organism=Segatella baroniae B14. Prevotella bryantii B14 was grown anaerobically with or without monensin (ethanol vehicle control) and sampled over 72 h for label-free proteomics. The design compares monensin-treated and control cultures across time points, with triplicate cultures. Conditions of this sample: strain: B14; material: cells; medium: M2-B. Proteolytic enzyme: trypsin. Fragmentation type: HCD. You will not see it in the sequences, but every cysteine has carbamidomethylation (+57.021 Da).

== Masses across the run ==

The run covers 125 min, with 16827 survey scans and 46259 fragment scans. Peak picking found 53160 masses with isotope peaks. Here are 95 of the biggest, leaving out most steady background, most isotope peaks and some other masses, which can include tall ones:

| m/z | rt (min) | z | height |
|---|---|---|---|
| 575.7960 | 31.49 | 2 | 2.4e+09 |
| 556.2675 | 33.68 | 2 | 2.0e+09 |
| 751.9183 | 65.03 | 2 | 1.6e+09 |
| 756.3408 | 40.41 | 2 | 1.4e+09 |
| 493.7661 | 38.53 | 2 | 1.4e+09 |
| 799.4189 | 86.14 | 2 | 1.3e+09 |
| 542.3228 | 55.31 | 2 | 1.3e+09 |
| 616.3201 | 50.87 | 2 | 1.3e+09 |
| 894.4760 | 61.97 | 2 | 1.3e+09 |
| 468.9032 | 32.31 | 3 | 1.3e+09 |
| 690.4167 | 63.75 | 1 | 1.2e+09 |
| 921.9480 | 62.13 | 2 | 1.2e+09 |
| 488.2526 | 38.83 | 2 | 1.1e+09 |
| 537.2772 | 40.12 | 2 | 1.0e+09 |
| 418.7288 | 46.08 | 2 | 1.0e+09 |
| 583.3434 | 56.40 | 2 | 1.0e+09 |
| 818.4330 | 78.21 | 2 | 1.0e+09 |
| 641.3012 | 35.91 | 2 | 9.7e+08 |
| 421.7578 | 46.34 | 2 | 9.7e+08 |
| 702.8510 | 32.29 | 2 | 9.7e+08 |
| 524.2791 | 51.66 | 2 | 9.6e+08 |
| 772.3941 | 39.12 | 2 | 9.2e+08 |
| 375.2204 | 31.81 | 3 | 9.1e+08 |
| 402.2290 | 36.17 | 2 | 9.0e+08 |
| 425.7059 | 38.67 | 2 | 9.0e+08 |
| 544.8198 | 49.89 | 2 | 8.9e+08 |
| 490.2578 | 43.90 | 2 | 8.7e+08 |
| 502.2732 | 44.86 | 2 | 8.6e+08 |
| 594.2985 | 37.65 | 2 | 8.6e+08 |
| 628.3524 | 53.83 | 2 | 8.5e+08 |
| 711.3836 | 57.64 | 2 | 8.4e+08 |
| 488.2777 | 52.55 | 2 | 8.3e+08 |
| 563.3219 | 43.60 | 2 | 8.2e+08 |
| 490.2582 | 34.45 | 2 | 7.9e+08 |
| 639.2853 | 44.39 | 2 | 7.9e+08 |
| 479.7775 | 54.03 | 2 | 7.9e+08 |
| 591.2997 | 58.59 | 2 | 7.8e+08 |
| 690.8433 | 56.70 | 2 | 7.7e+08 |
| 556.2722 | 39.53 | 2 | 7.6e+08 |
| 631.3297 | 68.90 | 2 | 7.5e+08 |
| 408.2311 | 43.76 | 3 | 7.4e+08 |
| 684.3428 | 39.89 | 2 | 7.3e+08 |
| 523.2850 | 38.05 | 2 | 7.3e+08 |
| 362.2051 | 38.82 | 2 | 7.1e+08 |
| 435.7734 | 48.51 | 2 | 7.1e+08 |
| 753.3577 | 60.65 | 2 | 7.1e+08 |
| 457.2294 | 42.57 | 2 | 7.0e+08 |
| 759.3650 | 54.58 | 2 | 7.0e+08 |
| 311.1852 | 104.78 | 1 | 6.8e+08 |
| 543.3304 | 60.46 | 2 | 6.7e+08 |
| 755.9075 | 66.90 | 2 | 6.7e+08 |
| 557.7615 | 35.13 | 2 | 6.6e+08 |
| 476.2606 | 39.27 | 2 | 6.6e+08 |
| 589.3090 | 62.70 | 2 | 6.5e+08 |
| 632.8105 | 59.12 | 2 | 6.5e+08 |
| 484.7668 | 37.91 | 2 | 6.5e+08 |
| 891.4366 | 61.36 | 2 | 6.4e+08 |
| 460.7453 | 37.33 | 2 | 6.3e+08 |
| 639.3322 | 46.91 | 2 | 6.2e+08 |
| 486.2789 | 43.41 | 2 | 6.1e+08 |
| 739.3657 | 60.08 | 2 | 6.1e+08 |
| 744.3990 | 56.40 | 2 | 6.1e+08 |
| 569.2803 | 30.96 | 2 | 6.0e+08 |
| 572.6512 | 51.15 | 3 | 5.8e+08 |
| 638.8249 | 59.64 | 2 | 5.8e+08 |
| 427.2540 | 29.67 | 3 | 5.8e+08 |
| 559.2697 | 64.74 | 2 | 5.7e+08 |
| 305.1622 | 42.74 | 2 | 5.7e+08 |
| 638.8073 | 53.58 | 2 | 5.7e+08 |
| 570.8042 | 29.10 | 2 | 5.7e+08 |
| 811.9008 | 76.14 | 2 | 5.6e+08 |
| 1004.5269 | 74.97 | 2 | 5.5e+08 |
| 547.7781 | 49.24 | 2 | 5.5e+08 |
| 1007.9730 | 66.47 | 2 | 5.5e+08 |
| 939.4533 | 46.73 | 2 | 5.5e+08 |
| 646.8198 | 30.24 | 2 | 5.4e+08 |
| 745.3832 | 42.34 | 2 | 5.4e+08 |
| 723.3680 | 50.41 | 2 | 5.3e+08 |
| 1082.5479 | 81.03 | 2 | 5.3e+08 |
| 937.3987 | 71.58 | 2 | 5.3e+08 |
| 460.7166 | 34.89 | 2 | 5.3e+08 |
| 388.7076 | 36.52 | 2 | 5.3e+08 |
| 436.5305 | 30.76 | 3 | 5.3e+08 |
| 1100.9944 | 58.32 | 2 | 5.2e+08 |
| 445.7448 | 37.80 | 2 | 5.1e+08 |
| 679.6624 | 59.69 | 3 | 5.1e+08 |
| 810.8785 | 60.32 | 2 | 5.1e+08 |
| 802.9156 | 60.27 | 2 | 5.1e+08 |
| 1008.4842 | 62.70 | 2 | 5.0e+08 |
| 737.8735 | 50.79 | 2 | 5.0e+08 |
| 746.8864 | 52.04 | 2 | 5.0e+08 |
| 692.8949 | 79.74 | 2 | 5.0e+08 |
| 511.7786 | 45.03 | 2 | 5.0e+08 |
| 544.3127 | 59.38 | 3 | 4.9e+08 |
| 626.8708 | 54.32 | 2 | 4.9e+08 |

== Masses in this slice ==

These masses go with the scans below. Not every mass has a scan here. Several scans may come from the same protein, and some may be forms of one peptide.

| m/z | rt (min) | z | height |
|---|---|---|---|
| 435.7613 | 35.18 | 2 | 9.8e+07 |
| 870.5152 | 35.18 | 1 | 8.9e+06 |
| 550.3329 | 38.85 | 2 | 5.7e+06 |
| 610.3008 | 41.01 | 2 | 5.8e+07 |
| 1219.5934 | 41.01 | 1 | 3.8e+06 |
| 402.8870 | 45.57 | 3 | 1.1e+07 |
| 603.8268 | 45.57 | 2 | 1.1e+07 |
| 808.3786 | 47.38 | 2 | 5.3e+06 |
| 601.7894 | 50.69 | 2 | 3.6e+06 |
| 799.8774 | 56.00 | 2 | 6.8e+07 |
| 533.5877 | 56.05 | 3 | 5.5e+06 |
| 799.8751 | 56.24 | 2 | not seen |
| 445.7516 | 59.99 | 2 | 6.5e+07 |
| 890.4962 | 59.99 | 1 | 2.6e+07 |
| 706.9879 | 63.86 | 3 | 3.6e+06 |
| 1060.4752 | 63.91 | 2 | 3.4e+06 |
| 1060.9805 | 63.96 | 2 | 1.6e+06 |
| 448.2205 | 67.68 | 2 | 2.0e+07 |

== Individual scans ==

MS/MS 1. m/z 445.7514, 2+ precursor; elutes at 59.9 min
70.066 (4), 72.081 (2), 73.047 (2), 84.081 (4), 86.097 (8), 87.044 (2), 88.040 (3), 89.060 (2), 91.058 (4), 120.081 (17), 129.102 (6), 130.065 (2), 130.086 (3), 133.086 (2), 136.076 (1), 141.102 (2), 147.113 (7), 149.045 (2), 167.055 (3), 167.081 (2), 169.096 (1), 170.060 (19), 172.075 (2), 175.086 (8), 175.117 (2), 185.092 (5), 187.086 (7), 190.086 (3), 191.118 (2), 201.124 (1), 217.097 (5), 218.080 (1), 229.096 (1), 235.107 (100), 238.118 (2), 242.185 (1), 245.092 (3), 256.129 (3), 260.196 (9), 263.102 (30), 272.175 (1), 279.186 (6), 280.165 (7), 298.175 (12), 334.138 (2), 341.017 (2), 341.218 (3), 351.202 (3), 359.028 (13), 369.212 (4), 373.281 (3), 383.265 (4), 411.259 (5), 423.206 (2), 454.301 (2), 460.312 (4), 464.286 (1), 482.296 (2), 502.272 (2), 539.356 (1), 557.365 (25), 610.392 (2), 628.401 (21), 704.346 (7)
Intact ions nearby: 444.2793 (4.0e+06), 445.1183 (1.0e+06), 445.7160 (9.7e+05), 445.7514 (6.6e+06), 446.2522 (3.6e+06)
Candidate peptides: {"DFAPSILK": 0.99}
Fragment annotation:
| m/z | ion |
|---|---|
| 70.066 | immonium P |
| 84.081 | immonium K-NH3 |
| 86.097 | immonium L/I |
| 88.040 | a1 |
| 120.081 | immonium F |
| 129.102 | y1-H2O |
| 130.086 | y1-NH3 |
| 141.102 | internal AP-CO |
| 147.113 | y1 |
| 167.081 | internal PS-H2O |
| 169.096 | internal AP |
| 185.092 | internal PS |
| 201.124 | internal SI |
| 235.107 | a2 |
| 238.118 | internal APS-H2O |
| 242.185 | y2-H2O |
| 245.092 | b2-H2O |
| 256.129 | internal APS |
| 260.196 | y2 |
| 263.102 | b2 |
| 279.186 | y5²⁺ |
| 280.165 | internal PSI-H2O |
| 298.175 | internal PSI |
| 334.138 | b3 |
| 369.212 | internal APSI |
| 373.281 | y3 |
| 411.259 | internal PSIL |
| 460.312 | y4 |
| 539.356 | y5-H2O |
| 557.365 | y5 |
| 610.392 | y6-H2O |
| 628.401 | y6 |

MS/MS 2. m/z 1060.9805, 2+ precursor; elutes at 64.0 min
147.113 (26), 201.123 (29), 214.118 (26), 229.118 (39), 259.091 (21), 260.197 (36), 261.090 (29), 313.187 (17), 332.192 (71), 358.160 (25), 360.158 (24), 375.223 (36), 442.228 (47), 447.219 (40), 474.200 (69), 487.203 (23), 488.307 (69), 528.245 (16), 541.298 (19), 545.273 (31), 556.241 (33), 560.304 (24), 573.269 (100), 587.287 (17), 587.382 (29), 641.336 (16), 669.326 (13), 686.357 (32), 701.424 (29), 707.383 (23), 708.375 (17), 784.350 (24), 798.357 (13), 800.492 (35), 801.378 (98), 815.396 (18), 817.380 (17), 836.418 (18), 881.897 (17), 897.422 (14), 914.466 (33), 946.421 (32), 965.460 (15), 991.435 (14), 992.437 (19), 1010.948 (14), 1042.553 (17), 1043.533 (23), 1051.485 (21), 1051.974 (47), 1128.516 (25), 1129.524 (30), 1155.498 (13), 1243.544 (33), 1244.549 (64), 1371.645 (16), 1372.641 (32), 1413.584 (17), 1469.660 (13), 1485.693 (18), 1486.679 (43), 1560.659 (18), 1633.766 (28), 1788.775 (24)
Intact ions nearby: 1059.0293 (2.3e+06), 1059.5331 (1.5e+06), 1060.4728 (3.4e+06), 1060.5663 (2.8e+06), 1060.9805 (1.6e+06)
Candidate peptides: {"VEEEFN[Deamidated]KDYEEFLDGQK as its M+1 isotope": 0.80, "VEEEFNKDYEEFLDGQK as its M+2 isotope": 0.05}
The extra dalton could be deamidation or an isotope peak.
Fragment annotation for the first candidate:
| m/z | ion |
|---|---|
| 147.113 | y1 |
| 201.123 | a2 |
| 229.118 | b2 |
| 259.091 | internal EE |
| 332.192 | y3 |
| 358.160 | b3 |
| 447.219 | y4 |
| 487.203 | b4 |
| 556.241 | y9-NH3²⁺ |
| 560.304 | y5 |
| 707.383 | y6 |
| 817.380 | y13²⁺ |
| 836.418 | y7 |
| 881.897 | y14²⁺ |
| 946.421 | y15²⁺ |
| 965.460 | y8 |
| 992.437 | b8 |
| 1010.948 | y16²⁺ |
| 1051.485 | prec-H2O²⁺ |
| 1051.974 | prec-NH3²⁺ |
| 1128.516 | y9 |
| 1129.524 | y9 isotope |
| 1155.498 | b9 |
| 1243.544 | y10 |
| 1244.549 | y10 isotope |
| 1371.645 | y11 |
| 1372.641 | y11 isotope |
| 1413.584 | b11 |
| 1469.660 | y12-NH3 |
| 1486.679 | y12 |
| 1560.659 | b12 |
| 1633.766 | y13 |
| 1788.775 | b14 |

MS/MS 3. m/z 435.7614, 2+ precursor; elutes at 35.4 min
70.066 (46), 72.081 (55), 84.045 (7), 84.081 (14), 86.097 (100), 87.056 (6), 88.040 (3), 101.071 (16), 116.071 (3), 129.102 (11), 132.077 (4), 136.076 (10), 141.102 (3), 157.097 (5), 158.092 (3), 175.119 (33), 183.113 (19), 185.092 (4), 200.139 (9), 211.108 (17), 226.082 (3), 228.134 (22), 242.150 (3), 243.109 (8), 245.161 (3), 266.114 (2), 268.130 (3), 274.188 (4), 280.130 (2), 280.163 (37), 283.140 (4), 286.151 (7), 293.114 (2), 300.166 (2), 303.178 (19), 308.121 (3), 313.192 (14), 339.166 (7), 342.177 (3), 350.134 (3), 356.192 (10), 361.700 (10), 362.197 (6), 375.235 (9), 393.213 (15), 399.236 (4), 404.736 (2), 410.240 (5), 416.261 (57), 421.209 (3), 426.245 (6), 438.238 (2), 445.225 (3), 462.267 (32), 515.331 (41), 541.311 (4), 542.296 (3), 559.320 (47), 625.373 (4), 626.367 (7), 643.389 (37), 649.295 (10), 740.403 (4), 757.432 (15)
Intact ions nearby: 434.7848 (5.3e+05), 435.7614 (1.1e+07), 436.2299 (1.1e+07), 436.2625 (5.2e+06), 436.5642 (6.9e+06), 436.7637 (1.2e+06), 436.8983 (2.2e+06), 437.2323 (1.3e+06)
Candidate peptides: {"LNQVLQR": 0.99}
Fragment annotation:
| m/z | ion |
|---|---|
| 72.081 | immonium V |
| 84.045 | immonium Q-NH3 |
| 86.097 | immonium L/I |
| 87.056 | immonium N |
| 101.071 | immonium Q |
| 158.092 | y1-NH3 |
| 175.119 | y1 |
| 200.139 | a2 |
| 211.108 | b2-NH3 |
| 228.134 | b2 |
| 242.150 | internal LQ |
| 243.109 | internal NQ |
| 286.151 | y2-NH3 |
| 303.178 | y2 |
| 339.166 | b3-NH3 |
| 342.177 | internal NQV |
| 356.192 | b3 |
| 399.236 | y3-NH3 |
| 416.261 | y3 |
| 438.238 | b4-NH3 |
| 515.331 | y4 |
| 626.367 | y5-NH3 |
| 643.389 | y5 |
| 740.403 | y6-NH3 |
| 757.432 | y6 |

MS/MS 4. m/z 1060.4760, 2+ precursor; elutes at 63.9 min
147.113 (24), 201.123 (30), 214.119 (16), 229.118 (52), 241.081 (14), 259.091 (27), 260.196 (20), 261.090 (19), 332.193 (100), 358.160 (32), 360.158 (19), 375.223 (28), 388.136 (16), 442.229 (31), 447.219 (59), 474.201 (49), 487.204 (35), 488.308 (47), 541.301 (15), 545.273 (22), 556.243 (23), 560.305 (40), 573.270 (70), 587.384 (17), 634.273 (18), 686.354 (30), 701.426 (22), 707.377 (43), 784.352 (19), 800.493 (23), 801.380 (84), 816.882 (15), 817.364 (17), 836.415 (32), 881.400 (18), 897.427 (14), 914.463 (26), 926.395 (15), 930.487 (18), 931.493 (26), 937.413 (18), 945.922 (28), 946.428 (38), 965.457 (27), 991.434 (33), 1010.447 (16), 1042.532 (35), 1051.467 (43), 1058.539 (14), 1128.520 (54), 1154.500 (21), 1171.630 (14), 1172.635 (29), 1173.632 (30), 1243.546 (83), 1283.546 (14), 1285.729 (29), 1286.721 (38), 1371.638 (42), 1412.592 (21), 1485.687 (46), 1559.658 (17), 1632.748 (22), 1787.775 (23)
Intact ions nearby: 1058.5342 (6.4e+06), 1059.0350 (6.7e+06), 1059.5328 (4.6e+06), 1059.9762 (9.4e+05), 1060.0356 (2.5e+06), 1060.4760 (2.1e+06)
Candidate peptides: {"VEEEFNKDYEEFLDGQK as its M+1 isotope": 0.99}
Fragment annotation:
| m/z | ion |
|---|---|
| 147.113 | y1 |
| 201.123 | a2 |
| 229.118 | b2 |
| 241.081 | internal EE-H2O |
| 259.091 | internal EE |
| 332.193 | y3 |
| 358.160 | b3 |
| 388.136 | internal EEE |
| 447.219 | y4 |
| 487.204 | b4 |
| 560.305 | y5 |
| 634.273 | b5 |
| 707.377 | y6 |
| 816.882 | y13²⁺ |
| 836.415 | y7 |
| 881.400 | y14²⁺ |
| 937.413 | y15-NH3²⁺ |
| 945.922 | y15²⁺ |
| 946.428 | y15²⁺ isotope |
| 965.457 | y8 |
| 991.434 | b8 |
| 1010.447 | y16²⁺ |
| 1051.467 | prec-NH3²⁺ |
| 1128.520 | y9 |
| 1154.500 | b9 |
| 1243.546 | y10 |
| 1283.546 | b10 |
| 1371.638 | y11 |
| 1412.592 | b11 |
| 1485.687 | y12 |
| 1559.658 | b12 |
| 1632.748 | y13 |
| 1787.775 | b14 |

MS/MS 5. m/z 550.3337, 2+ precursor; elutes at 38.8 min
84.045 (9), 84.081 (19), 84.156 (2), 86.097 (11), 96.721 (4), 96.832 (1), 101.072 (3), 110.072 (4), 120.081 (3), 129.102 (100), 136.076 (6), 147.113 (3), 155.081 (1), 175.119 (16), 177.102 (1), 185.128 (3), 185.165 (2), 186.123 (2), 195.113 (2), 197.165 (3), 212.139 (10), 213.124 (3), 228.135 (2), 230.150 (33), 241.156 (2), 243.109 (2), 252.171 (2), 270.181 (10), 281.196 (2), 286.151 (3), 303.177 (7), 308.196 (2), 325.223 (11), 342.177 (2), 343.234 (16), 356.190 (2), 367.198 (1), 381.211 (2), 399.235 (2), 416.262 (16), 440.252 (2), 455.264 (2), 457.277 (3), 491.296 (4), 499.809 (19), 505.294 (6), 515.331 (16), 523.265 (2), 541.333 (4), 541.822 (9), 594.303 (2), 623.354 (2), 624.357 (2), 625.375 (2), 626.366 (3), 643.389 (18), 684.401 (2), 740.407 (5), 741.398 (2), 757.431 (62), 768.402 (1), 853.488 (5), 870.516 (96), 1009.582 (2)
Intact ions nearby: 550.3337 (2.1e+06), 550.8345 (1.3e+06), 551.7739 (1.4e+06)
Relative to scan 3, this peptide measures about 229.14 Da heavier. Recurring here: that scan's y1, y2, y3, y4, y5 and y6. Shifted by that mass: scan 3's b2 to 457.277 (b4 here).
Candidate peptides: {"TKLNQVLQR": 0.99}
Fragment annotation:
| m/z | ion |
|---|---|
| 84.045 | immonium Q-NH3 |
| 84.081 | immonium K-NH3 |
| 86.097 | immonium L/I |
| 101.072 | immonium Q |
| 175.119 | y1 |
| 212.139 | b2-H2O |
| 213.124 | b2-NH3 |
| 228.135 | internal LN |
| 230.150 | b2 |
| 243.109 | internal NQ |
| 286.151 | y2-NH3 |
| 303.177 | y2 |
| 325.223 | b3-H2O |
| 342.177 | internal NQV |
| 343.234 | b3 |
| 356.190 | internal LNQ |
| 399.235 | y3-NH3 |
| 416.262 | y3 |
| 440.252 | b4-NH3 |
| 455.264 | internal LNQV |
| 457.277 | b4 |
| 491.296 | y8-NH3²⁺ |
| 499.809 | y8²⁺ |
| 515.331 | y4 |
| 541.333 | prec-H2O²⁺ |
| 541.822 | prec-NH3²⁺ |
| 626.366 | y5-NH3 |
| 643.389 | y5 |
| 684.401 | b6 |
| 740.407 | y6-NH3 |
| 757.431 | y6 |
| 853.488 | y7-NH3 |
| 870.516 | y7 |

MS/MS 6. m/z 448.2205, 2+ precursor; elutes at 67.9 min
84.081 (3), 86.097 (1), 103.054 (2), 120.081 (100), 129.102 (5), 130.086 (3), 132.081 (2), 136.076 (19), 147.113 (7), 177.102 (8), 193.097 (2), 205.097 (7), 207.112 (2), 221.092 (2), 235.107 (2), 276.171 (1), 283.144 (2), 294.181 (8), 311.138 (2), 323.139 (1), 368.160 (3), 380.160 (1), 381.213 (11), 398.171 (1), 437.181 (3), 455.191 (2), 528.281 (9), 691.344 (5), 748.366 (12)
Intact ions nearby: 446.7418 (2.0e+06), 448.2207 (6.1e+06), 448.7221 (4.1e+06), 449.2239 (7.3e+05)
Candidate peptides: {"FGYFSFK": 0.99}
Fragment annotation:
| m/z | ion |
|---|---|
| 84.081 | immonium K-NH3 |
| 120.081 | immonium F |
| 129.102 | y1-H2O |
| 130.086 | y1-NH3 |
| 136.076 | immonium Y |
| 147.113 | y1 |
| 177.102 | a2 |
| 193.097 | internal GY-CO |
| 205.097 | b2 |
| 207.112 | internal FS-CO |
| 221.092 | internal GY |
| 235.107 | internal FS |
| 276.171 | y2-H2O |
| 283.144 | internal YF-CO |
| 294.181 | y2 |
| 311.138 | internal YF |
| 368.160 | b3 |
| 380.160 | internal YFS-H2O |
| 381.213 | y3 |
| 398.171 | internal YFS |
| 455.191 | internal GYFS |
| 528.281 | y4 |
| 691.344 | y5 |
| 748.366 | y6 |

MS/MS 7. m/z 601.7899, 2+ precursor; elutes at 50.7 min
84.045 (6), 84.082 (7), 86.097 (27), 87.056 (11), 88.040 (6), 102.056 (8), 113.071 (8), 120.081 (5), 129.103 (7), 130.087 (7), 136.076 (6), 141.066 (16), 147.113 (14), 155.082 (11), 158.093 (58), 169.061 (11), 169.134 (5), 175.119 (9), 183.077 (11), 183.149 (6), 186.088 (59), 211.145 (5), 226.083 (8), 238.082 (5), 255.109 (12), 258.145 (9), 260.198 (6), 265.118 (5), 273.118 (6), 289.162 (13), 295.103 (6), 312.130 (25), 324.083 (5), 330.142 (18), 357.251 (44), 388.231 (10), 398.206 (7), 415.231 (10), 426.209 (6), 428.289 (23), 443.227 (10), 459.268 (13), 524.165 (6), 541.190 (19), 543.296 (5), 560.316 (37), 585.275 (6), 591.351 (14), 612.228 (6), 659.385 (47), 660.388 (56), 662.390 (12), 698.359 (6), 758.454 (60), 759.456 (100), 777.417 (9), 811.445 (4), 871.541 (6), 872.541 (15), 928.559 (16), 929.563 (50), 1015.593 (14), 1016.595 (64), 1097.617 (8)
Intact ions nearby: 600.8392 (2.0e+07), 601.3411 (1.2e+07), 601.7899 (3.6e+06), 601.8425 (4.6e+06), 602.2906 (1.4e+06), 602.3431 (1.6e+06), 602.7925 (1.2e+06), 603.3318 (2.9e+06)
Candidate peptides: {"[Gln->pyro-Glu]-QAENDAYAPLK": 0.99}
Fragment annotation:
| m/z | ion |
|---|---|
| 84.045 | a1 |
| 84.082 | immonium K-NH3 |
| 86.097 | immonium L/I |
| 87.056 | immonium N |
| 88.040 | immonium D |
| 102.056 | immonium E |
| 129.103 | y1-H2O |
| 130.087 | y1-NH3 |
| 136.076 | immonium Y |
| 147.113 | y1 |
| 155.082 | a2 |
| 183.077 | b2 |
| 260.198 | y2 |
| 357.251 | y3 |
| 428.289 | y4 |
| 524.165 | b5-NH3 |
| 541.190 | b5 |
| 591.351 | y5 |
| 612.228 | b6 |
| 662.390 | y6 |
| 777.417 | y7 |

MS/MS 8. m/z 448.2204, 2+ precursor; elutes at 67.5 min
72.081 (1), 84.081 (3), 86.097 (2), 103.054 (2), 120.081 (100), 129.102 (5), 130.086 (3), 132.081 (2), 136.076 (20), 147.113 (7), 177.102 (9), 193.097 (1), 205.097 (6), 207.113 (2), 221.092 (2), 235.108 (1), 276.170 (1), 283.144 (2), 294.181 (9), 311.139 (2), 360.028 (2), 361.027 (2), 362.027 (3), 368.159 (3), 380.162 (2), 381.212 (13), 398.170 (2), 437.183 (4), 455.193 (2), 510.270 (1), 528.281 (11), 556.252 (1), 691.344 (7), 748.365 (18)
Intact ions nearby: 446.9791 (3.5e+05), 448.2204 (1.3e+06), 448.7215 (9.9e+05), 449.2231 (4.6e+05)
Same precursor as scan 6 and at about the same time. The peaks in common include scan 6's b2, b3, y1, y2, y3, y4, y5 and y6.
Candidate peptides: {"FGYFSFK": 0.99}
Fragment annotation:
| m/z | ion |
|---|---|
| 84.081 | immonium K-NH3 |
| 120.081 | immonium F |
| 129.102 | y1-H2O |
| 130.086 | y1-NH3 |
| 136.076 | immonium Y |
| 147.113 | y1 |
| 177.102 | a2 |
| 193.097 | internal GY-CO |
| 205.097 | b2 |
| 207.113 | internal FS-CO |
| 221.092 | internal GY |
| 235.108 | internal FS |
| 276.170 | y2-H2O |
| 283.144 | internal YF-CO |
| 294.181 | y2 |
| 311.139 | internal YF |
| 368.159 | b3 |
| 380.162 | internal YFS-H2O |
| 381.212 | y3 |
| 398.170 | internal YFS |
| 455.193 | internal GYFS |
| 510.270 | y4-H2O |
| 528.281 | y4 |
| 691.344 | y5 |
| 748.365 | y6 |

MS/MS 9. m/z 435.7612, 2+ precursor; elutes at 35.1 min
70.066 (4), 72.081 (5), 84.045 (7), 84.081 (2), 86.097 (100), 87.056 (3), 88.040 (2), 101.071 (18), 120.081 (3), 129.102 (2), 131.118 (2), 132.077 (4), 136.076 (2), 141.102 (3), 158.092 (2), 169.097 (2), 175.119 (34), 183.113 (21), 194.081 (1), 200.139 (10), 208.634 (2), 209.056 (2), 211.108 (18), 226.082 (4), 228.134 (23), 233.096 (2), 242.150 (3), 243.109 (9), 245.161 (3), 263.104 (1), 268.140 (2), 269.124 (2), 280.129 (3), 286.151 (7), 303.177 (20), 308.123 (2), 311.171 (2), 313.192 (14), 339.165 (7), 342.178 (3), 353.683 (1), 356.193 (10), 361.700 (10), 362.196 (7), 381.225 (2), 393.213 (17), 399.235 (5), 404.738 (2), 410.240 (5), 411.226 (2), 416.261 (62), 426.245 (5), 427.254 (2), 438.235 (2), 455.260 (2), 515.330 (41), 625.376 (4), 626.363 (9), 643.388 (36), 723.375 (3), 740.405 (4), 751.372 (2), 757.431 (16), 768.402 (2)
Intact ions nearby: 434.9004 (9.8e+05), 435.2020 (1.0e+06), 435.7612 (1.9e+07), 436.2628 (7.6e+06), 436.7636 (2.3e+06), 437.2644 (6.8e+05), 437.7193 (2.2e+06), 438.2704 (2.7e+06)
The same precursor as scan 3 and at about the same time. The peaks in common include scan 3's b2, b3, y1, y2, y3, y4, y5 and y6.
Candidate peptides: {"LNQVLQR": 0.99}
Fragment annotation:
| m/z | ion |
|---|---|
| 72.081 | immonium V |
| 84.045 | immonium Q-NH3 |
| 86.097 | immonium L/I |
| 87.056 | immonium N |
| 101.071 | immonium Q |
| 158.092 | y1-NH3 |
| 175.119 | y1 |
| 200.139 | a2 |
| 211.108 | b2-NH3 |
| 228.134 | b2 |
| 242.150 | internal LQ |
| 243.109 | internal NQ |
| 286.151 | y2-NH3 |
| 303.177 | y2 |
| 339.165 | b3-NH3 |
| 342.178 | internal NQV |
| 356.193 | b3 |
| 399.235 | y3-NH3 |
| 416.261 | y3 |
| 438.235 | b4-NH3 |
| 455.260 | b4 |
| 515.330 | y4 |
| 626.363 | y5-NH3 |
| 643.388 | y5 |
| 740.405 | y6-NH3 |
| 757.431 | y6 |

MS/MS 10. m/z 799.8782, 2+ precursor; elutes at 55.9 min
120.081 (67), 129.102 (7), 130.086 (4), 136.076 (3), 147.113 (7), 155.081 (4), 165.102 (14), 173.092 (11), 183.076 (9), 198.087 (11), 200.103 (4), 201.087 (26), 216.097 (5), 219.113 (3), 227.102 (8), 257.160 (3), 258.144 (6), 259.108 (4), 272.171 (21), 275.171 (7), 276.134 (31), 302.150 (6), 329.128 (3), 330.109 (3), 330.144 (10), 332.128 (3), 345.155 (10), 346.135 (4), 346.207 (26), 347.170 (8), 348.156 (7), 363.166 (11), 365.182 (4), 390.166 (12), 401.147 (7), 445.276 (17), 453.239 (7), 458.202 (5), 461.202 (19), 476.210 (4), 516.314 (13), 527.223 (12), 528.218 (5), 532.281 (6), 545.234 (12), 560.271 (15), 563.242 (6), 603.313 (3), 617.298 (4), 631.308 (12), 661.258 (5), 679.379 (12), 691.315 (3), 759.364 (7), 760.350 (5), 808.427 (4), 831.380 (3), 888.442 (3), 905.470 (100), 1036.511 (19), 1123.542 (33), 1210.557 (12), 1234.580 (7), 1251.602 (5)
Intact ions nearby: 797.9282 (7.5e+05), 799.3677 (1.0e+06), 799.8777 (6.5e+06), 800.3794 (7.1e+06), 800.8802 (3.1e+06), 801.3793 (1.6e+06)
Candidate peptides: {"EAFQSMPEYAVAQK": 0.99}
Fragment annotation:
| m/z | ion |
|---|---|
| 120.081 | immonium F |
| 129.102 | y1-H2O |
| 130.086 | y1-NH3 |
| 136.076 | immonium Y |
| 147.113 | y1 |
| 173.092 | a2 |
| 183.076 | b2-H2O |
| 198.087 | internal QS-H2O |
| 200.103 | internal AQ |
| 201.087 | b2 |
| 216.097 | internal QS |
| 219.113 | internal AF |
| 227.102 | internal PE |
| 257.160 | y2-H2O |
| 258.144 | y2-NH3 |
| 275.171 | y2 |
| 276.134 | internal FQ |
| 330.144 | b3-H2O |
| 345.155 | internal FQS-H2O |
| 346.207 | y3 |
| 347.170 | internal AFQ |
| 348.156 | b3 |
| 363.166 | internal FQS |
| 390.166 | internal PEY |
| 445.276 | y4 |
| 453.239 | y8²⁺ |
| 458.202 | b4-H2O |
| 461.202 | internal PEYA |
| 476.210 | b4 |
| 516.314 | y5 |
| 545.234 | b5-H2O |
| 560.271 | internal PEYAV |
| 563.242 | b5 |
| 617.298 | y11-H2O²⁺ |
| 631.308 | internal PEYAVA |
| 679.379 | y6 |
| 888.442 | y8-NH3 |
| 905.470 | y8 |
| 1036.511 | y9 |
| 1123.542 | y10 |
| 1234.580 | y11-NH3 |
| 1251.602 | y11 |

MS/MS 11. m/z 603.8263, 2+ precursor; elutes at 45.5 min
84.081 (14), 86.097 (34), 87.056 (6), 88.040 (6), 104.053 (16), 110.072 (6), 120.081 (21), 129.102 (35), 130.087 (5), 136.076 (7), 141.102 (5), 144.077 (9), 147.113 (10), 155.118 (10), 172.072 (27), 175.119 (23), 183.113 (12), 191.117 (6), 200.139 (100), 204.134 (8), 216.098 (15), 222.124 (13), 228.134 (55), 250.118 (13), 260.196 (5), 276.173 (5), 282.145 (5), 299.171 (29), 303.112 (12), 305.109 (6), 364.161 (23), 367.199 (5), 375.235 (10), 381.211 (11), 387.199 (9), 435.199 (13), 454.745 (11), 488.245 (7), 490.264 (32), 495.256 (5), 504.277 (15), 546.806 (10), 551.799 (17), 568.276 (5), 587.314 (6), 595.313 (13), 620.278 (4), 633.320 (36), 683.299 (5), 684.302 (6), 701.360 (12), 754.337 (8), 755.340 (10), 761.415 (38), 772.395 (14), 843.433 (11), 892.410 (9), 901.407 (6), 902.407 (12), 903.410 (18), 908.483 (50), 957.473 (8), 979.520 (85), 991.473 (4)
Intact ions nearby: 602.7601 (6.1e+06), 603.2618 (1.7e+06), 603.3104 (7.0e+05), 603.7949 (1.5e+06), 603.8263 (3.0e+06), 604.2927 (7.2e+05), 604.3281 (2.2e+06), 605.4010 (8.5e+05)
Candidate peptides: {"NIAFKEESIR": 0.99}
Fragment annotation:
| m/z | ion |
|---|---|
| 84.081 | immonium K-NH3 |
| 86.097 | immonium L/I |
| 87.056 | a1 |
| 120.081 | immonium F |
| 175.119 | y1 |
| 200.139 | a2 |
| 228.134 | b2 |
| 276.173 | internal FK |
| 282.145 | b3-NH3 |
| 299.171 | b3 |
| 375.235 | y3 |
| 381.211 | y6²⁺ |
| 454.745 | y7²⁺ |
| 490.264 | y8²⁺ |
| 504.277 | y4 |
| 546.806 | y9²⁺ |
| 595.313 | prec-NH3²⁺ |
| 633.320 | y5 |
| 761.415 | y6 |
| 908.483 | y7 |
| 979.520 | y8 |
Further peaks fit a co-eluting peptide: NGMFADNSYGK, charge 2, m/z 602.26; its peaks: y1 147.113, b2 172.072, y2 204.134, b3 303.112, y3 367.199, y5 568.276, y6 683.299, y7 754.337, y8 901.407

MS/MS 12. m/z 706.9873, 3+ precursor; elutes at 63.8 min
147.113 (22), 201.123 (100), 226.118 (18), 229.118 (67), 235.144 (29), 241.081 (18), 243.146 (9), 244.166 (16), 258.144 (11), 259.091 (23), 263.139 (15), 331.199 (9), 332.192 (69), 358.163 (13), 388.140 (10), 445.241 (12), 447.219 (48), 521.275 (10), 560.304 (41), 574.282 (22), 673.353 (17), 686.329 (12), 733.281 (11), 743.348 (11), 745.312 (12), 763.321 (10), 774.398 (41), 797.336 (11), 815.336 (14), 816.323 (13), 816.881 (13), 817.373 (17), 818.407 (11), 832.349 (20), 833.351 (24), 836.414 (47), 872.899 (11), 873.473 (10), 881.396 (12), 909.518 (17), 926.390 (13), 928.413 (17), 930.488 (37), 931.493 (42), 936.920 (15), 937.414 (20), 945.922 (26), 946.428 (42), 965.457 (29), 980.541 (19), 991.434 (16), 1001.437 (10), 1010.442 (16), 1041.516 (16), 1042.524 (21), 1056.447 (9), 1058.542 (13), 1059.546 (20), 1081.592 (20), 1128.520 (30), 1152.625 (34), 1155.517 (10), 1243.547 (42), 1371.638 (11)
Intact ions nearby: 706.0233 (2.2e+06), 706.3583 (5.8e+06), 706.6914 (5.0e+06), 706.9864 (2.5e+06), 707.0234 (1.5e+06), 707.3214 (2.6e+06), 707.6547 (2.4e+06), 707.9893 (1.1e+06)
Candidate peptides: {"VEEEFNKDYEEFLDGQK": 0.99}
Fragment annotation:
| m/z | ion |
|---|---|
| 147.113 | y1 |
| 201.123 | a2 |
| 229.118 | b2 |
| 241.081 | internal EE-H2O |
| 243.146 | internal NK |
| 258.144 | y2-NH3 |
| 259.091 | internal EE |
| 332.192 | y3 |
| 358.163 | b3 |
| 447.219 | y4 |
| 560.304 | y5 |
| 686.329 | y11²⁺ |
| 743.348 | y12²⁺ |
| 816.881 | y13²⁺ |
| 818.407 | y7-H2O |
| 836.414 | y7 |
| 881.396 | y14²⁺ |
| 936.920 | y15-H2O²⁺ |
| 937.414 | y15-NH3²⁺ |
| 945.922 | y15²⁺ |
| 946.428 | y15²⁺ isotope |
| 965.457 | y8 |
| 991.434 | b8 |
| 1001.437 | y16-H2O²⁺ |
| 1010.442 | y16²⁺ |
| 1128.520 | y9 |
| 1243.547 | y10 |
| 1371.638 | y11 |
Further peaks fit a co-eluting peptide: LTDCENVLIQGVTVENSPK, charge 3, m/z 706.02; its peaks: y2 244.166, y3 331.199, y4 445.241, y5 574.282, y6 673.353, b6 733.281, y7 774.398, b7 832.349, y9 930.488, y10 1058.542

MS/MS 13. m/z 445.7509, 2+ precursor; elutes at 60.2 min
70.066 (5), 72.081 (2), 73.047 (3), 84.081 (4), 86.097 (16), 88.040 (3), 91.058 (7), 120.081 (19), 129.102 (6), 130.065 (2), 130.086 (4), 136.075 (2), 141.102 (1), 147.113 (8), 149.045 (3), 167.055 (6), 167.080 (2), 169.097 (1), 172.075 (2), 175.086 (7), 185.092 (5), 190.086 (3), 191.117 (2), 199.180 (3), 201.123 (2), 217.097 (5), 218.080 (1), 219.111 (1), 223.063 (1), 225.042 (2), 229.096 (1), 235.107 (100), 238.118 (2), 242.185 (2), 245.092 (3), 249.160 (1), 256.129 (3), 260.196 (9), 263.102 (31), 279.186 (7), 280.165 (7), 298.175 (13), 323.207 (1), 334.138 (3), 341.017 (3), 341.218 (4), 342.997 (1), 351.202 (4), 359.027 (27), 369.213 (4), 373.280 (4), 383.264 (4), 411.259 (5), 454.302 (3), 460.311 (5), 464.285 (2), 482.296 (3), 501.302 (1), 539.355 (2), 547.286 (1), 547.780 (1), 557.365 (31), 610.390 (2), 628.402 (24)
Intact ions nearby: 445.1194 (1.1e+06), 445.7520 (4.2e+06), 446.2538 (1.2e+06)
Same precursor as scan 1 and at about the same time. Recurring here: that scan's b3, y1, y2, y3, y4, y5, y5²⁺ and y6.
Candidate peptides: {"DFAPSILK": 0.99}
Fragment annotation:
| m/z | ion |
|---|---|
| 70.066 | immonium P |
| 84.081 | immonium K-NH3 |
| 86.097 | immonium L/I |
| 88.040 | a1 |
| 120.081 | immonium F |
| 129.102 | y1-H2O |
| 130.086 | y1-NH3 |
| 141.102 | internal AP-CO |
| 147.113 | y1 |
| 167.080 | internal PS-H2O |
| 169.097 | internal AP |
| 185.092 | internal PS |
| 191.117 | internal FA-CO |
| 201.123 | internal SI |
| 219.111 | internal FA |
| 235.107 | a2 |
| 238.118 | internal APS-H2O |
| 242.185 | y2-H2O |
| 245.092 | b2-H2O |
| 256.129 | internal APS |
| 260.196 | y2 |
| 263.102 | b2 |
| 279.186 | y5²⁺ |
| 280.165 | internal PSI-H2O |
| 298.175 | internal PSI |
| 334.138 | b3 |
| 369.213 | internal APSI |
| 373.280 | y3 |
| 411.259 | internal PSIL |
| 460.311 | y4 |
| 539.355 | y5-H2O |
| 557.365 | y5 |
| 610.390 | y6-H2O |
| 628.402 | y6 |

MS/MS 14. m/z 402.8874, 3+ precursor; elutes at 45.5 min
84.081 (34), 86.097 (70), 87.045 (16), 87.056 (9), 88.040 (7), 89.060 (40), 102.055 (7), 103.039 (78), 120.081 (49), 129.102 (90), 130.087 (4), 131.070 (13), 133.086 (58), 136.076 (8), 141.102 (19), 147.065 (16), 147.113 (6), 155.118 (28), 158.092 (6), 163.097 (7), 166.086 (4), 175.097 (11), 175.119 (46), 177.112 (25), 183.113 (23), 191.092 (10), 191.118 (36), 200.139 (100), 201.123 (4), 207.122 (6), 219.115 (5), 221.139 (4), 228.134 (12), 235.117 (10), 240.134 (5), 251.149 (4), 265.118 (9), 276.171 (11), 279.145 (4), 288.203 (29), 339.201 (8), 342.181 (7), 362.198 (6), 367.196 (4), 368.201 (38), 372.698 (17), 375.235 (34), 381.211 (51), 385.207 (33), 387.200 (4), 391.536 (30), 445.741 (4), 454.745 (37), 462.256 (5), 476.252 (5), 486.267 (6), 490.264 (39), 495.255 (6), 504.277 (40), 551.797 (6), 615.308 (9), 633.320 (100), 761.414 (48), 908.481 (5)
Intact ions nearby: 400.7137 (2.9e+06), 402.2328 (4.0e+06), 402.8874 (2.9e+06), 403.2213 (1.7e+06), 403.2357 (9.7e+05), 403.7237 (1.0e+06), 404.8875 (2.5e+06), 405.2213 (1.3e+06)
Same neutral mass as scan 11, at another charge and at about the same time. Shared peaks include that scan's y3, y4, y5, y6, y6²⁺, y7, y7²⁺ and y8²⁺.
Candidate peptides: {"NIAFKEESIR": 0.99}
Fragment annotation:
| m/z | ion |
|---|---|
| 84.081 | immonium K-NH3 |
| 86.097 | immonium L/I |
| 87.056 | a1 |
| 102.055 | immonium E |
| 120.081 | immonium F |
| 158.092 | y1-NH3 |
| 175.119 | y1 |
| 183.113 | internal SI-H2O |
| 191.118 | internal AF-CO |
| 200.139 | a2 |
| 201.123 | internal SI |
| 219.115 | internal AF |
| 228.134 | b2 |
| 276.171 | internal FK |
| 288.203 | y2 |
| 372.698 | y6-NH3²⁺ |
| 375.235 | y3 |
| 381.211 | y6²⁺ |
| 445.741 | y7-H2O²⁺ |
| 454.745 | y7²⁺ |
| 476.252 | internal AFKE |
| 486.267 | y4-H2O |
| 490.264 | y8²⁺ |
| 504.277 | y4 |
| 615.308 | y5-H2O |
| 633.320 | y5 |
| 761.414 | y6 |
| 908.481 | y7 |

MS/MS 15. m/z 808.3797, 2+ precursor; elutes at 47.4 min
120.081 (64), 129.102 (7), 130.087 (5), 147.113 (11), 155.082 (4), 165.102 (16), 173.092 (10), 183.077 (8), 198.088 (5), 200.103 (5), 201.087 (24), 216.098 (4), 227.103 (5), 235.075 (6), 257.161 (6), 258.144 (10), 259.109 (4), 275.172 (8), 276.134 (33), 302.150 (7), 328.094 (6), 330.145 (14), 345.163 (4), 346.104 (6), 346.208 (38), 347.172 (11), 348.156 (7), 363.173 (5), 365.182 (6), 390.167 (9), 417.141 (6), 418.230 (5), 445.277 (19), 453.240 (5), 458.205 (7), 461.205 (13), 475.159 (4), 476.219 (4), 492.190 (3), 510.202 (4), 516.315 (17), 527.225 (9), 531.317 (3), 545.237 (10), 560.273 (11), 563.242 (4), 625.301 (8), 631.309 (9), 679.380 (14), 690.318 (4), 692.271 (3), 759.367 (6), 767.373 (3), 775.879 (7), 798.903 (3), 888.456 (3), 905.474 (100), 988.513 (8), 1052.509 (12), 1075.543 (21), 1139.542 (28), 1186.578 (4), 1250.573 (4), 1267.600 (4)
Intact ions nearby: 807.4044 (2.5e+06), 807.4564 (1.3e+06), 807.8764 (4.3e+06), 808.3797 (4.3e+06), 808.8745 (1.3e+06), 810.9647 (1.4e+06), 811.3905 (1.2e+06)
Candidate peptides: {"EAFQSM[Oxidation]PEYAVAQK as its M+1 isotope": 0.99}
Fragment annotation:
| m/z | ion |
|---|---|
| 120.081 | immonium F |
| 129.102 | y1-H2O |
| 130.087 | y1-NH3 |
| 147.113 | y1 |
| 173.092 | a2 |
| 183.077 | b2-H2O |
| 198.088 | internal QS-H2O |
| 200.103 | internal AQ |
| 201.087 | b2 |
| 216.098 | internal QS |
| 227.103 | internal PE |
| 235.075 | internal SM[Oxidation] |
| 257.161 | y2-H2O |
| 258.144 | y2-NH3 |
| 275.172 | y2 |
| 276.134 | internal FQ |
| 330.145 | b3-H2O |
| 346.208 | y3 |
| 347.172 | internal AFQ |
| 348.156 | b3 |
| 390.167 | internal PEY |
| 445.277 | y4 |
| 453.240 | y8²⁺ |
| 458.205 | b4-H2O |
| 461.205 | internal PEYA |
| 476.219 | b4 |
| 510.202 | internal FQSM[Oxidation] |
| 516.315 | y5 |
| 545.237 | b5-H2O |
| 560.273 | internal PEYAV |
| 563.242 | b5 |
| 625.301 | y11-H2O²⁺ |
| 631.309 | internal PEYAVA |
| 679.380 | y6 |
| 692.271 | b6-H2O |
| 775.879 | prec-CH4SO²⁺ |
| 905.474 | y8 |
| 988.513 | y9-CH4SO |
| 1052.509 | y9 |
| 1075.543 | y10-CH4SO |
| 1139.542 | y10 |
| 1250.573 | y11-NH3 |
| 1267.600 | y11 |

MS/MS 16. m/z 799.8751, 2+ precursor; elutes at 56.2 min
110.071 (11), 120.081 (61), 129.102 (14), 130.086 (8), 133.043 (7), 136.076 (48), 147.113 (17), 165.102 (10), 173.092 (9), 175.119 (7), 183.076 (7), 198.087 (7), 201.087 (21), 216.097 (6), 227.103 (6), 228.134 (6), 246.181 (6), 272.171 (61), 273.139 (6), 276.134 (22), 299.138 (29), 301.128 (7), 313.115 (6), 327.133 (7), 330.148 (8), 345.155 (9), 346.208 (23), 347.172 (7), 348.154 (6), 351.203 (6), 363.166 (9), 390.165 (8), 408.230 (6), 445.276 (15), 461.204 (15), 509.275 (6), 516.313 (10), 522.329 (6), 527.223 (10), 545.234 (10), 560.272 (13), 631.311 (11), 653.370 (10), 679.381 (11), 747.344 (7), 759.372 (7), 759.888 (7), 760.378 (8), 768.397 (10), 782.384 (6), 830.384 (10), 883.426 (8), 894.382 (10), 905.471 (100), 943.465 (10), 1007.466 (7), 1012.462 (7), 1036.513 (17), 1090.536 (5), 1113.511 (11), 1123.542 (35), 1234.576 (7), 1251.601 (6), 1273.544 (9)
The same precursor as scan 10 and at about the same time. Shared peaks include that scan's y3, y4, y5, y6, y8, y9, y10 and y11.
Candidate peptides: {"EAFQSMPEYAVAQK": 0.99}
Fragment annotation:
| m/z | ion |
|---|---|
| 120.081 | immonium F |
| 129.102 | y1-H2O |
| 130.086 | y1-NH3 |
| 136.076 | immonium Y |
| 147.113 | y1 |
| 173.092 | a2 |
| 183.076 | b2-H2O |
| 198.087 | internal QS-H2O |
| 201.087 | b2 |
| 216.097 | internal QS |
| 227.103 | internal PE |
| 276.134 | internal FQ |
| 330.148 | b3-H2O |
| 345.155 | internal FQS-H2O |
| 346.208 | y3 |
| 347.172 | internal AFQ |
| 348.154 | b3 |
| 363.166 | internal FQS |
| 390.165 | internal PEY |
| 445.276 | y4 |
| 461.204 | internal PEYA |
| 516.313 | y5 |
| 545.234 | b5-H2O |
| 560.272 | internal PEYAV |
| 631.311 | internal PEYAVA |
| 679.381 | y6 |
| 905.471 | y8 |
| 1036.513 | y9 |
| 1123.542 | y10 |
| 1234.576 | y11-NH3 |
| 1251.601 | y11 |
Further peaks fit a co-eluting peptide: YYCTEDDMYIVK, charge 2, m/z 800.34; its peaks: y2 246.181, b2 327.133, y4 522.329, y5 653.370, y6 768.397, y7 883.426, y8 1012.462, y9 1113.511, y10 1273.544

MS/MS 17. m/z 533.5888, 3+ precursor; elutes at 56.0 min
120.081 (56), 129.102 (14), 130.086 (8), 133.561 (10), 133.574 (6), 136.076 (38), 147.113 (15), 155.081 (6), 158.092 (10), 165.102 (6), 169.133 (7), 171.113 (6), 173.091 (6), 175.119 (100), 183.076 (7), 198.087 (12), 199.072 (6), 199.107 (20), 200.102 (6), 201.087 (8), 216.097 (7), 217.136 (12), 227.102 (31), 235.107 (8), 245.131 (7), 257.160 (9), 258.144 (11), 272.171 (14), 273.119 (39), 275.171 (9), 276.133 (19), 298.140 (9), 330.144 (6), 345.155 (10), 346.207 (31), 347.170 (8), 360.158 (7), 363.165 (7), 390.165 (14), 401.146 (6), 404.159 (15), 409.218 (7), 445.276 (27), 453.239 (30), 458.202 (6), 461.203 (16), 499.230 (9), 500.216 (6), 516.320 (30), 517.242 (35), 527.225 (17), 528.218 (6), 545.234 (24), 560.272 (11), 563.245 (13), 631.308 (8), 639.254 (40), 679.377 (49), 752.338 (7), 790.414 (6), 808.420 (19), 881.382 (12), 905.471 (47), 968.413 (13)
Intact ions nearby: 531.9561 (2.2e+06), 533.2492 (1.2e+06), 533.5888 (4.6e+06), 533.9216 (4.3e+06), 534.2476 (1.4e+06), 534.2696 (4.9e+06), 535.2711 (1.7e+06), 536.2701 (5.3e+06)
The same neutral mass as scan 10, in a different charge state and at about the same time. The peaks in common include that scan's b5, y1, y2, y3, y4, y6, y8 and y8²⁺.
Candidate peptides: {"EAFQSMPEYAVAQK": 0.99}
Fragment annotation:
| m/z | ion |
|---|---|
| 120.081 | immonium F |
| 129.102 | y1-H2O |
| 130.086 | y1-NH3 |
| 136.076 | immonium Y |
| 147.113 | y1 |
| 171.113 | internal AV |
| 173.091 | a2 |
| 183.076 | b2-H2O |
| 198.087 | internal QS-H2O |
| 199.107 | internal PE-CO |
| 200.102 | internal AQ |
| 201.087 | b2 |
| 216.097 | internal QS |
| 227.102 | internal PE |
| 235.107 | internal YA |
| 257.160 | y2-H2O |
| 258.144 | y2-NH3 |
| 275.171 | y2 |
| 276.133 | internal FQ |
| 330.144 | b3-H2O |
| 345.155 | internal FQS-H2O |
| 346.207 | y3 |
| 347.170 | internal AFQ |
| 363.165 | internal FQS |
| 390.165 | internal PEY |
| 445.276 | y4 |
| 453.239 | y8²⁺ |
| 458.202 | b4-H2O |
| 461.203 | internal PEYA |
| 545.234 | b5-H2O |
| 560.272 | internal PEYAV |
| 563.245 | b5 |
| 631.308 | internal PEYAVA |
| 679.377 | y6 |
| 790.414 | y7-H2O |
| 808.420 | y7 |
| 905.471 | y8 |

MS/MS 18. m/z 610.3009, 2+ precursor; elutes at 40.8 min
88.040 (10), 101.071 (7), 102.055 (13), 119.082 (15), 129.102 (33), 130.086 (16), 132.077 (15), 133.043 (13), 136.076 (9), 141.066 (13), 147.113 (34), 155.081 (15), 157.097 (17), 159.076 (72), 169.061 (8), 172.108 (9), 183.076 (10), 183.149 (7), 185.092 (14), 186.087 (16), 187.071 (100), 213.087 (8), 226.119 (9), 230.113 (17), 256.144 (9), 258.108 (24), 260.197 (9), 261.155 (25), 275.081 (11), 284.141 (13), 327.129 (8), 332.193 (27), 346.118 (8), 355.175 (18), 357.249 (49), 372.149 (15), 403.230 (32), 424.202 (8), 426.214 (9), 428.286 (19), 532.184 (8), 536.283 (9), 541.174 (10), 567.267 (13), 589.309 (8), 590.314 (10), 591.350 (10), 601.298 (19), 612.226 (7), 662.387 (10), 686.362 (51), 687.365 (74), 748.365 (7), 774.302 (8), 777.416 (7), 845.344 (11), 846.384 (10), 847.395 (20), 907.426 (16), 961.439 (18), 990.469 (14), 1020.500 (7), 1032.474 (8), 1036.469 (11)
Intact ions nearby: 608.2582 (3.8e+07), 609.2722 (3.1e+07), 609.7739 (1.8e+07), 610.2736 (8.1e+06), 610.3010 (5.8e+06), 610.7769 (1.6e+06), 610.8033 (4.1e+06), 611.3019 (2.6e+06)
Relative to scan 7, this peptide measures about 17.02 Da heavier. Shared peaks include scan 7's y1, y2, y3, y4, y5, y6 and y7.
Candidate peptides: {"QAENDAYAPLK": 0.99}
Fragment annotation:
| m/z | ion |
|---|---|
| 88.040 | immonium D |
| 101.071 | a1 |
| 102.055 | immonium E |
| 129.102 | y1-H2O |
| 130.086 | y1-NH3 |
| 136.076 | immonium Y |
| 147.113 | y1 |
| 172.108 | a2 |
| 183.076 | b2-NH3 |
| 260.197 | y2 |
| 357.249 | y3 |
| 428.286 | y4 |
| 591.350 | y5 |
| 601.298 | prec-H2O²⁺ |
| 612.226 | b6-NH3 |
| 662.387 | y6 |
| 774.302 | b7-H2O |
| 777.416 | y7 |
| 845.344 | b8-H2O |
| 1020.500 | y9 |
Further peaks fit a co-eluting peptide: DAANCPWAANK, charge 2, m/z 609.27; its peaks: b2 187.071, b3 258.108, y2 261.155, y3 332.193, b4 372.149, y4 403.230, b5 532.184, y5 589.309, y6 686.362

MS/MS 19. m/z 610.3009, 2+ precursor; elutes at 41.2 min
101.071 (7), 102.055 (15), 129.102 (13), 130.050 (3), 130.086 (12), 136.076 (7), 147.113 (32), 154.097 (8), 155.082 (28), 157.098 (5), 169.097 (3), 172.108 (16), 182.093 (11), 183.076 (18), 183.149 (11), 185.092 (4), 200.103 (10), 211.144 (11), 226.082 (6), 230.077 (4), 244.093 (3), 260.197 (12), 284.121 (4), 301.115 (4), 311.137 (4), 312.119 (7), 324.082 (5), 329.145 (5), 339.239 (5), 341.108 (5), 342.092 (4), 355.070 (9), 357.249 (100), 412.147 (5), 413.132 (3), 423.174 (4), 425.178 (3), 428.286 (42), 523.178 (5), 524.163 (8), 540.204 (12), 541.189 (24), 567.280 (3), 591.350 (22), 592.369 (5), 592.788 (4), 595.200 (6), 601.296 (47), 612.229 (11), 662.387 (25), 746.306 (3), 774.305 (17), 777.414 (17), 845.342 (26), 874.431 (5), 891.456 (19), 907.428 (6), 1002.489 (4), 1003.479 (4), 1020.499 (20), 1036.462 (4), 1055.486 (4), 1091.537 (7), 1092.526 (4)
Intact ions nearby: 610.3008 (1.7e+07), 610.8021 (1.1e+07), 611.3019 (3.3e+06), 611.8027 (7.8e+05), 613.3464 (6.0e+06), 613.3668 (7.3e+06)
The same precursor as scan 18 and at about the same time. Shared peaks include that scan's y1, y2, y3, y4, y5, y6, y7 and y9.
Candidate peptides: {"QAENDAYAPLK": 0.99}
Fragment annotation:
| m/z | ion |
|---|---|
| 101.071 | a1 |
| 102.055 | immonium E |
| 129.102 | y1-H2O |
| 130.086 | y1-NH3 |
| 136.076 | immonium Y |
| 147.113 | y1 |
| 169.097 | internal AP |
| 172.108 | a2 |
| 182.093 | b2-H2O |
| 183.076 | b2-NH3 |
| 183.149 | internal PL-CO |
| 200.103 | b2 |
| 211.144 | internal PL |
| 226.082 | internal EN-H2O |
| 230.077 | internal ND |
| 244.093 | internal EN |
| 260.197 | y2 |
| 301.115 | internal NDA |
| 311.137 | b3-H2O |
| 312.119 | b3-NH3 |
| 329.145 | b3 |
| 339.239 | y3-H2O |
| 357.249 | y3 |
| 425.178 | b4-H2O |
| 428.286 | y4 |
| 540.204 | b5-H2O |
| 541.189 | b5-NH3 |
| 591.350 | y5 |
| 601.296 | prec-H2O²⁺ |
| 612.229 | b6-NH3 |
| 662.387 | y6 |
| 774.305 | b7-H2O |
| 777.414 | y7 |
| 845.342 | b8-H2O |
| 874.431 | y8-NH3 |
| 891.456 | y8 |
| 1002.489 | y9-H2O |
| 1003.479 | y9-NH3 |
| 1020.499 | y9 |
| 1055.486 | b10-H2O |
| 1091.537 | y10 |

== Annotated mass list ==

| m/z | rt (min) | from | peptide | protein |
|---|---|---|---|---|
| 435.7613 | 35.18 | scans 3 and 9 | LNQVLQR | Putative cationic outer membrane protein OmpH (D8DT43) |
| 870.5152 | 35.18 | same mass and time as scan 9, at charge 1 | LNQVLQR | Putative cationic outer membrane protein OmpH (D8DT43) |
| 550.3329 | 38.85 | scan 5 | TKLNQVLQR | Putative cationic outer membrane protein OmpH (D8DT43) |
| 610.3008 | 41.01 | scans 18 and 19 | QAENDAYAPLK | Putative cationic outer membrane protein OmpH (D8DT43) |
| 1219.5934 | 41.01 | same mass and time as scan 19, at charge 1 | QAENDAYAPLK | Putative cationic outer membrane protein OmpH (D8DT43) |
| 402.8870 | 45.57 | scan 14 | NIAFKEESIR | Putative cationic outer membrane protein OmpH (D8DT43) |
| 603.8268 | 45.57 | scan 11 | NIAFKEESIR | Putative cationic outer membrane protein OmpH (D8DT43) |
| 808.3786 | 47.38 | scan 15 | EAFQSM[Oxidation]PEYAVAQK as its M+1 isotope | Putative cationic outer membrane protein OmpH (D8DT43) |
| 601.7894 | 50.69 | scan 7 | [Gln->pyro-Glu]-QAENDAYAPLK | Putative cationic outer membrane protein OmpH (D8DT43) |
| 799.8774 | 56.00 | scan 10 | EAFQSMPEYAVAQK | Putative cationic outer membrane protein OmpH (D8DT43) |
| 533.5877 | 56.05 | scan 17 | EAFQSMPEYAVAQK | Putative cationic outer membrane protein OmpH (D8DT43) |
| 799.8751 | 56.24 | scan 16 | EAFQSMPEYAVAQK | Putative cationic outer membrane protein OmpH (D8DT43) |
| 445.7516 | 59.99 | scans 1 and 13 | DFAPSILK | Putative cationic outer membrane protein OmpH (D8DT43) |
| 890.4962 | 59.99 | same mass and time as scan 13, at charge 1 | DFAPSILK | Putative cationic outer membrane protein OmpH (D8DT43) |
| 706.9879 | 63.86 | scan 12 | VEEEFNKDYEEFLDGQK | Putative cationic outer membrane protein OmpH (D8DT43) |
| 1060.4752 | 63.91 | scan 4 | VEEEFNKDYEEFLDGQK as its M+1 isotope | Putative cationic outer membrane protein OmpH (D8DT43) |
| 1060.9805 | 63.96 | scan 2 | VEEEFN[Deamidated]KDYEEFLDGQK as its M+1 isotope (uncertain) | Putative cationic outer membrane protein OmpH (D8DT43) |
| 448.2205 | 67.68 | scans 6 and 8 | FGYFSFK | Putative cationic outer membrane protein OmpH (D8DT43) |

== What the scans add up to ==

- Scans 1, 2, 3, 4, 5, 6, 7, 8, 9, 10, 11, 12, 13, 14, 15, 16, 17, 18 and 19: 8 peptides of Putative cationic outer membrane protein OmpH (PBR_2906, D8DT43, Segatella baroniae). These scans cover residues 24-44, 60-84, 97-106 and 110-129 of its 167 residues.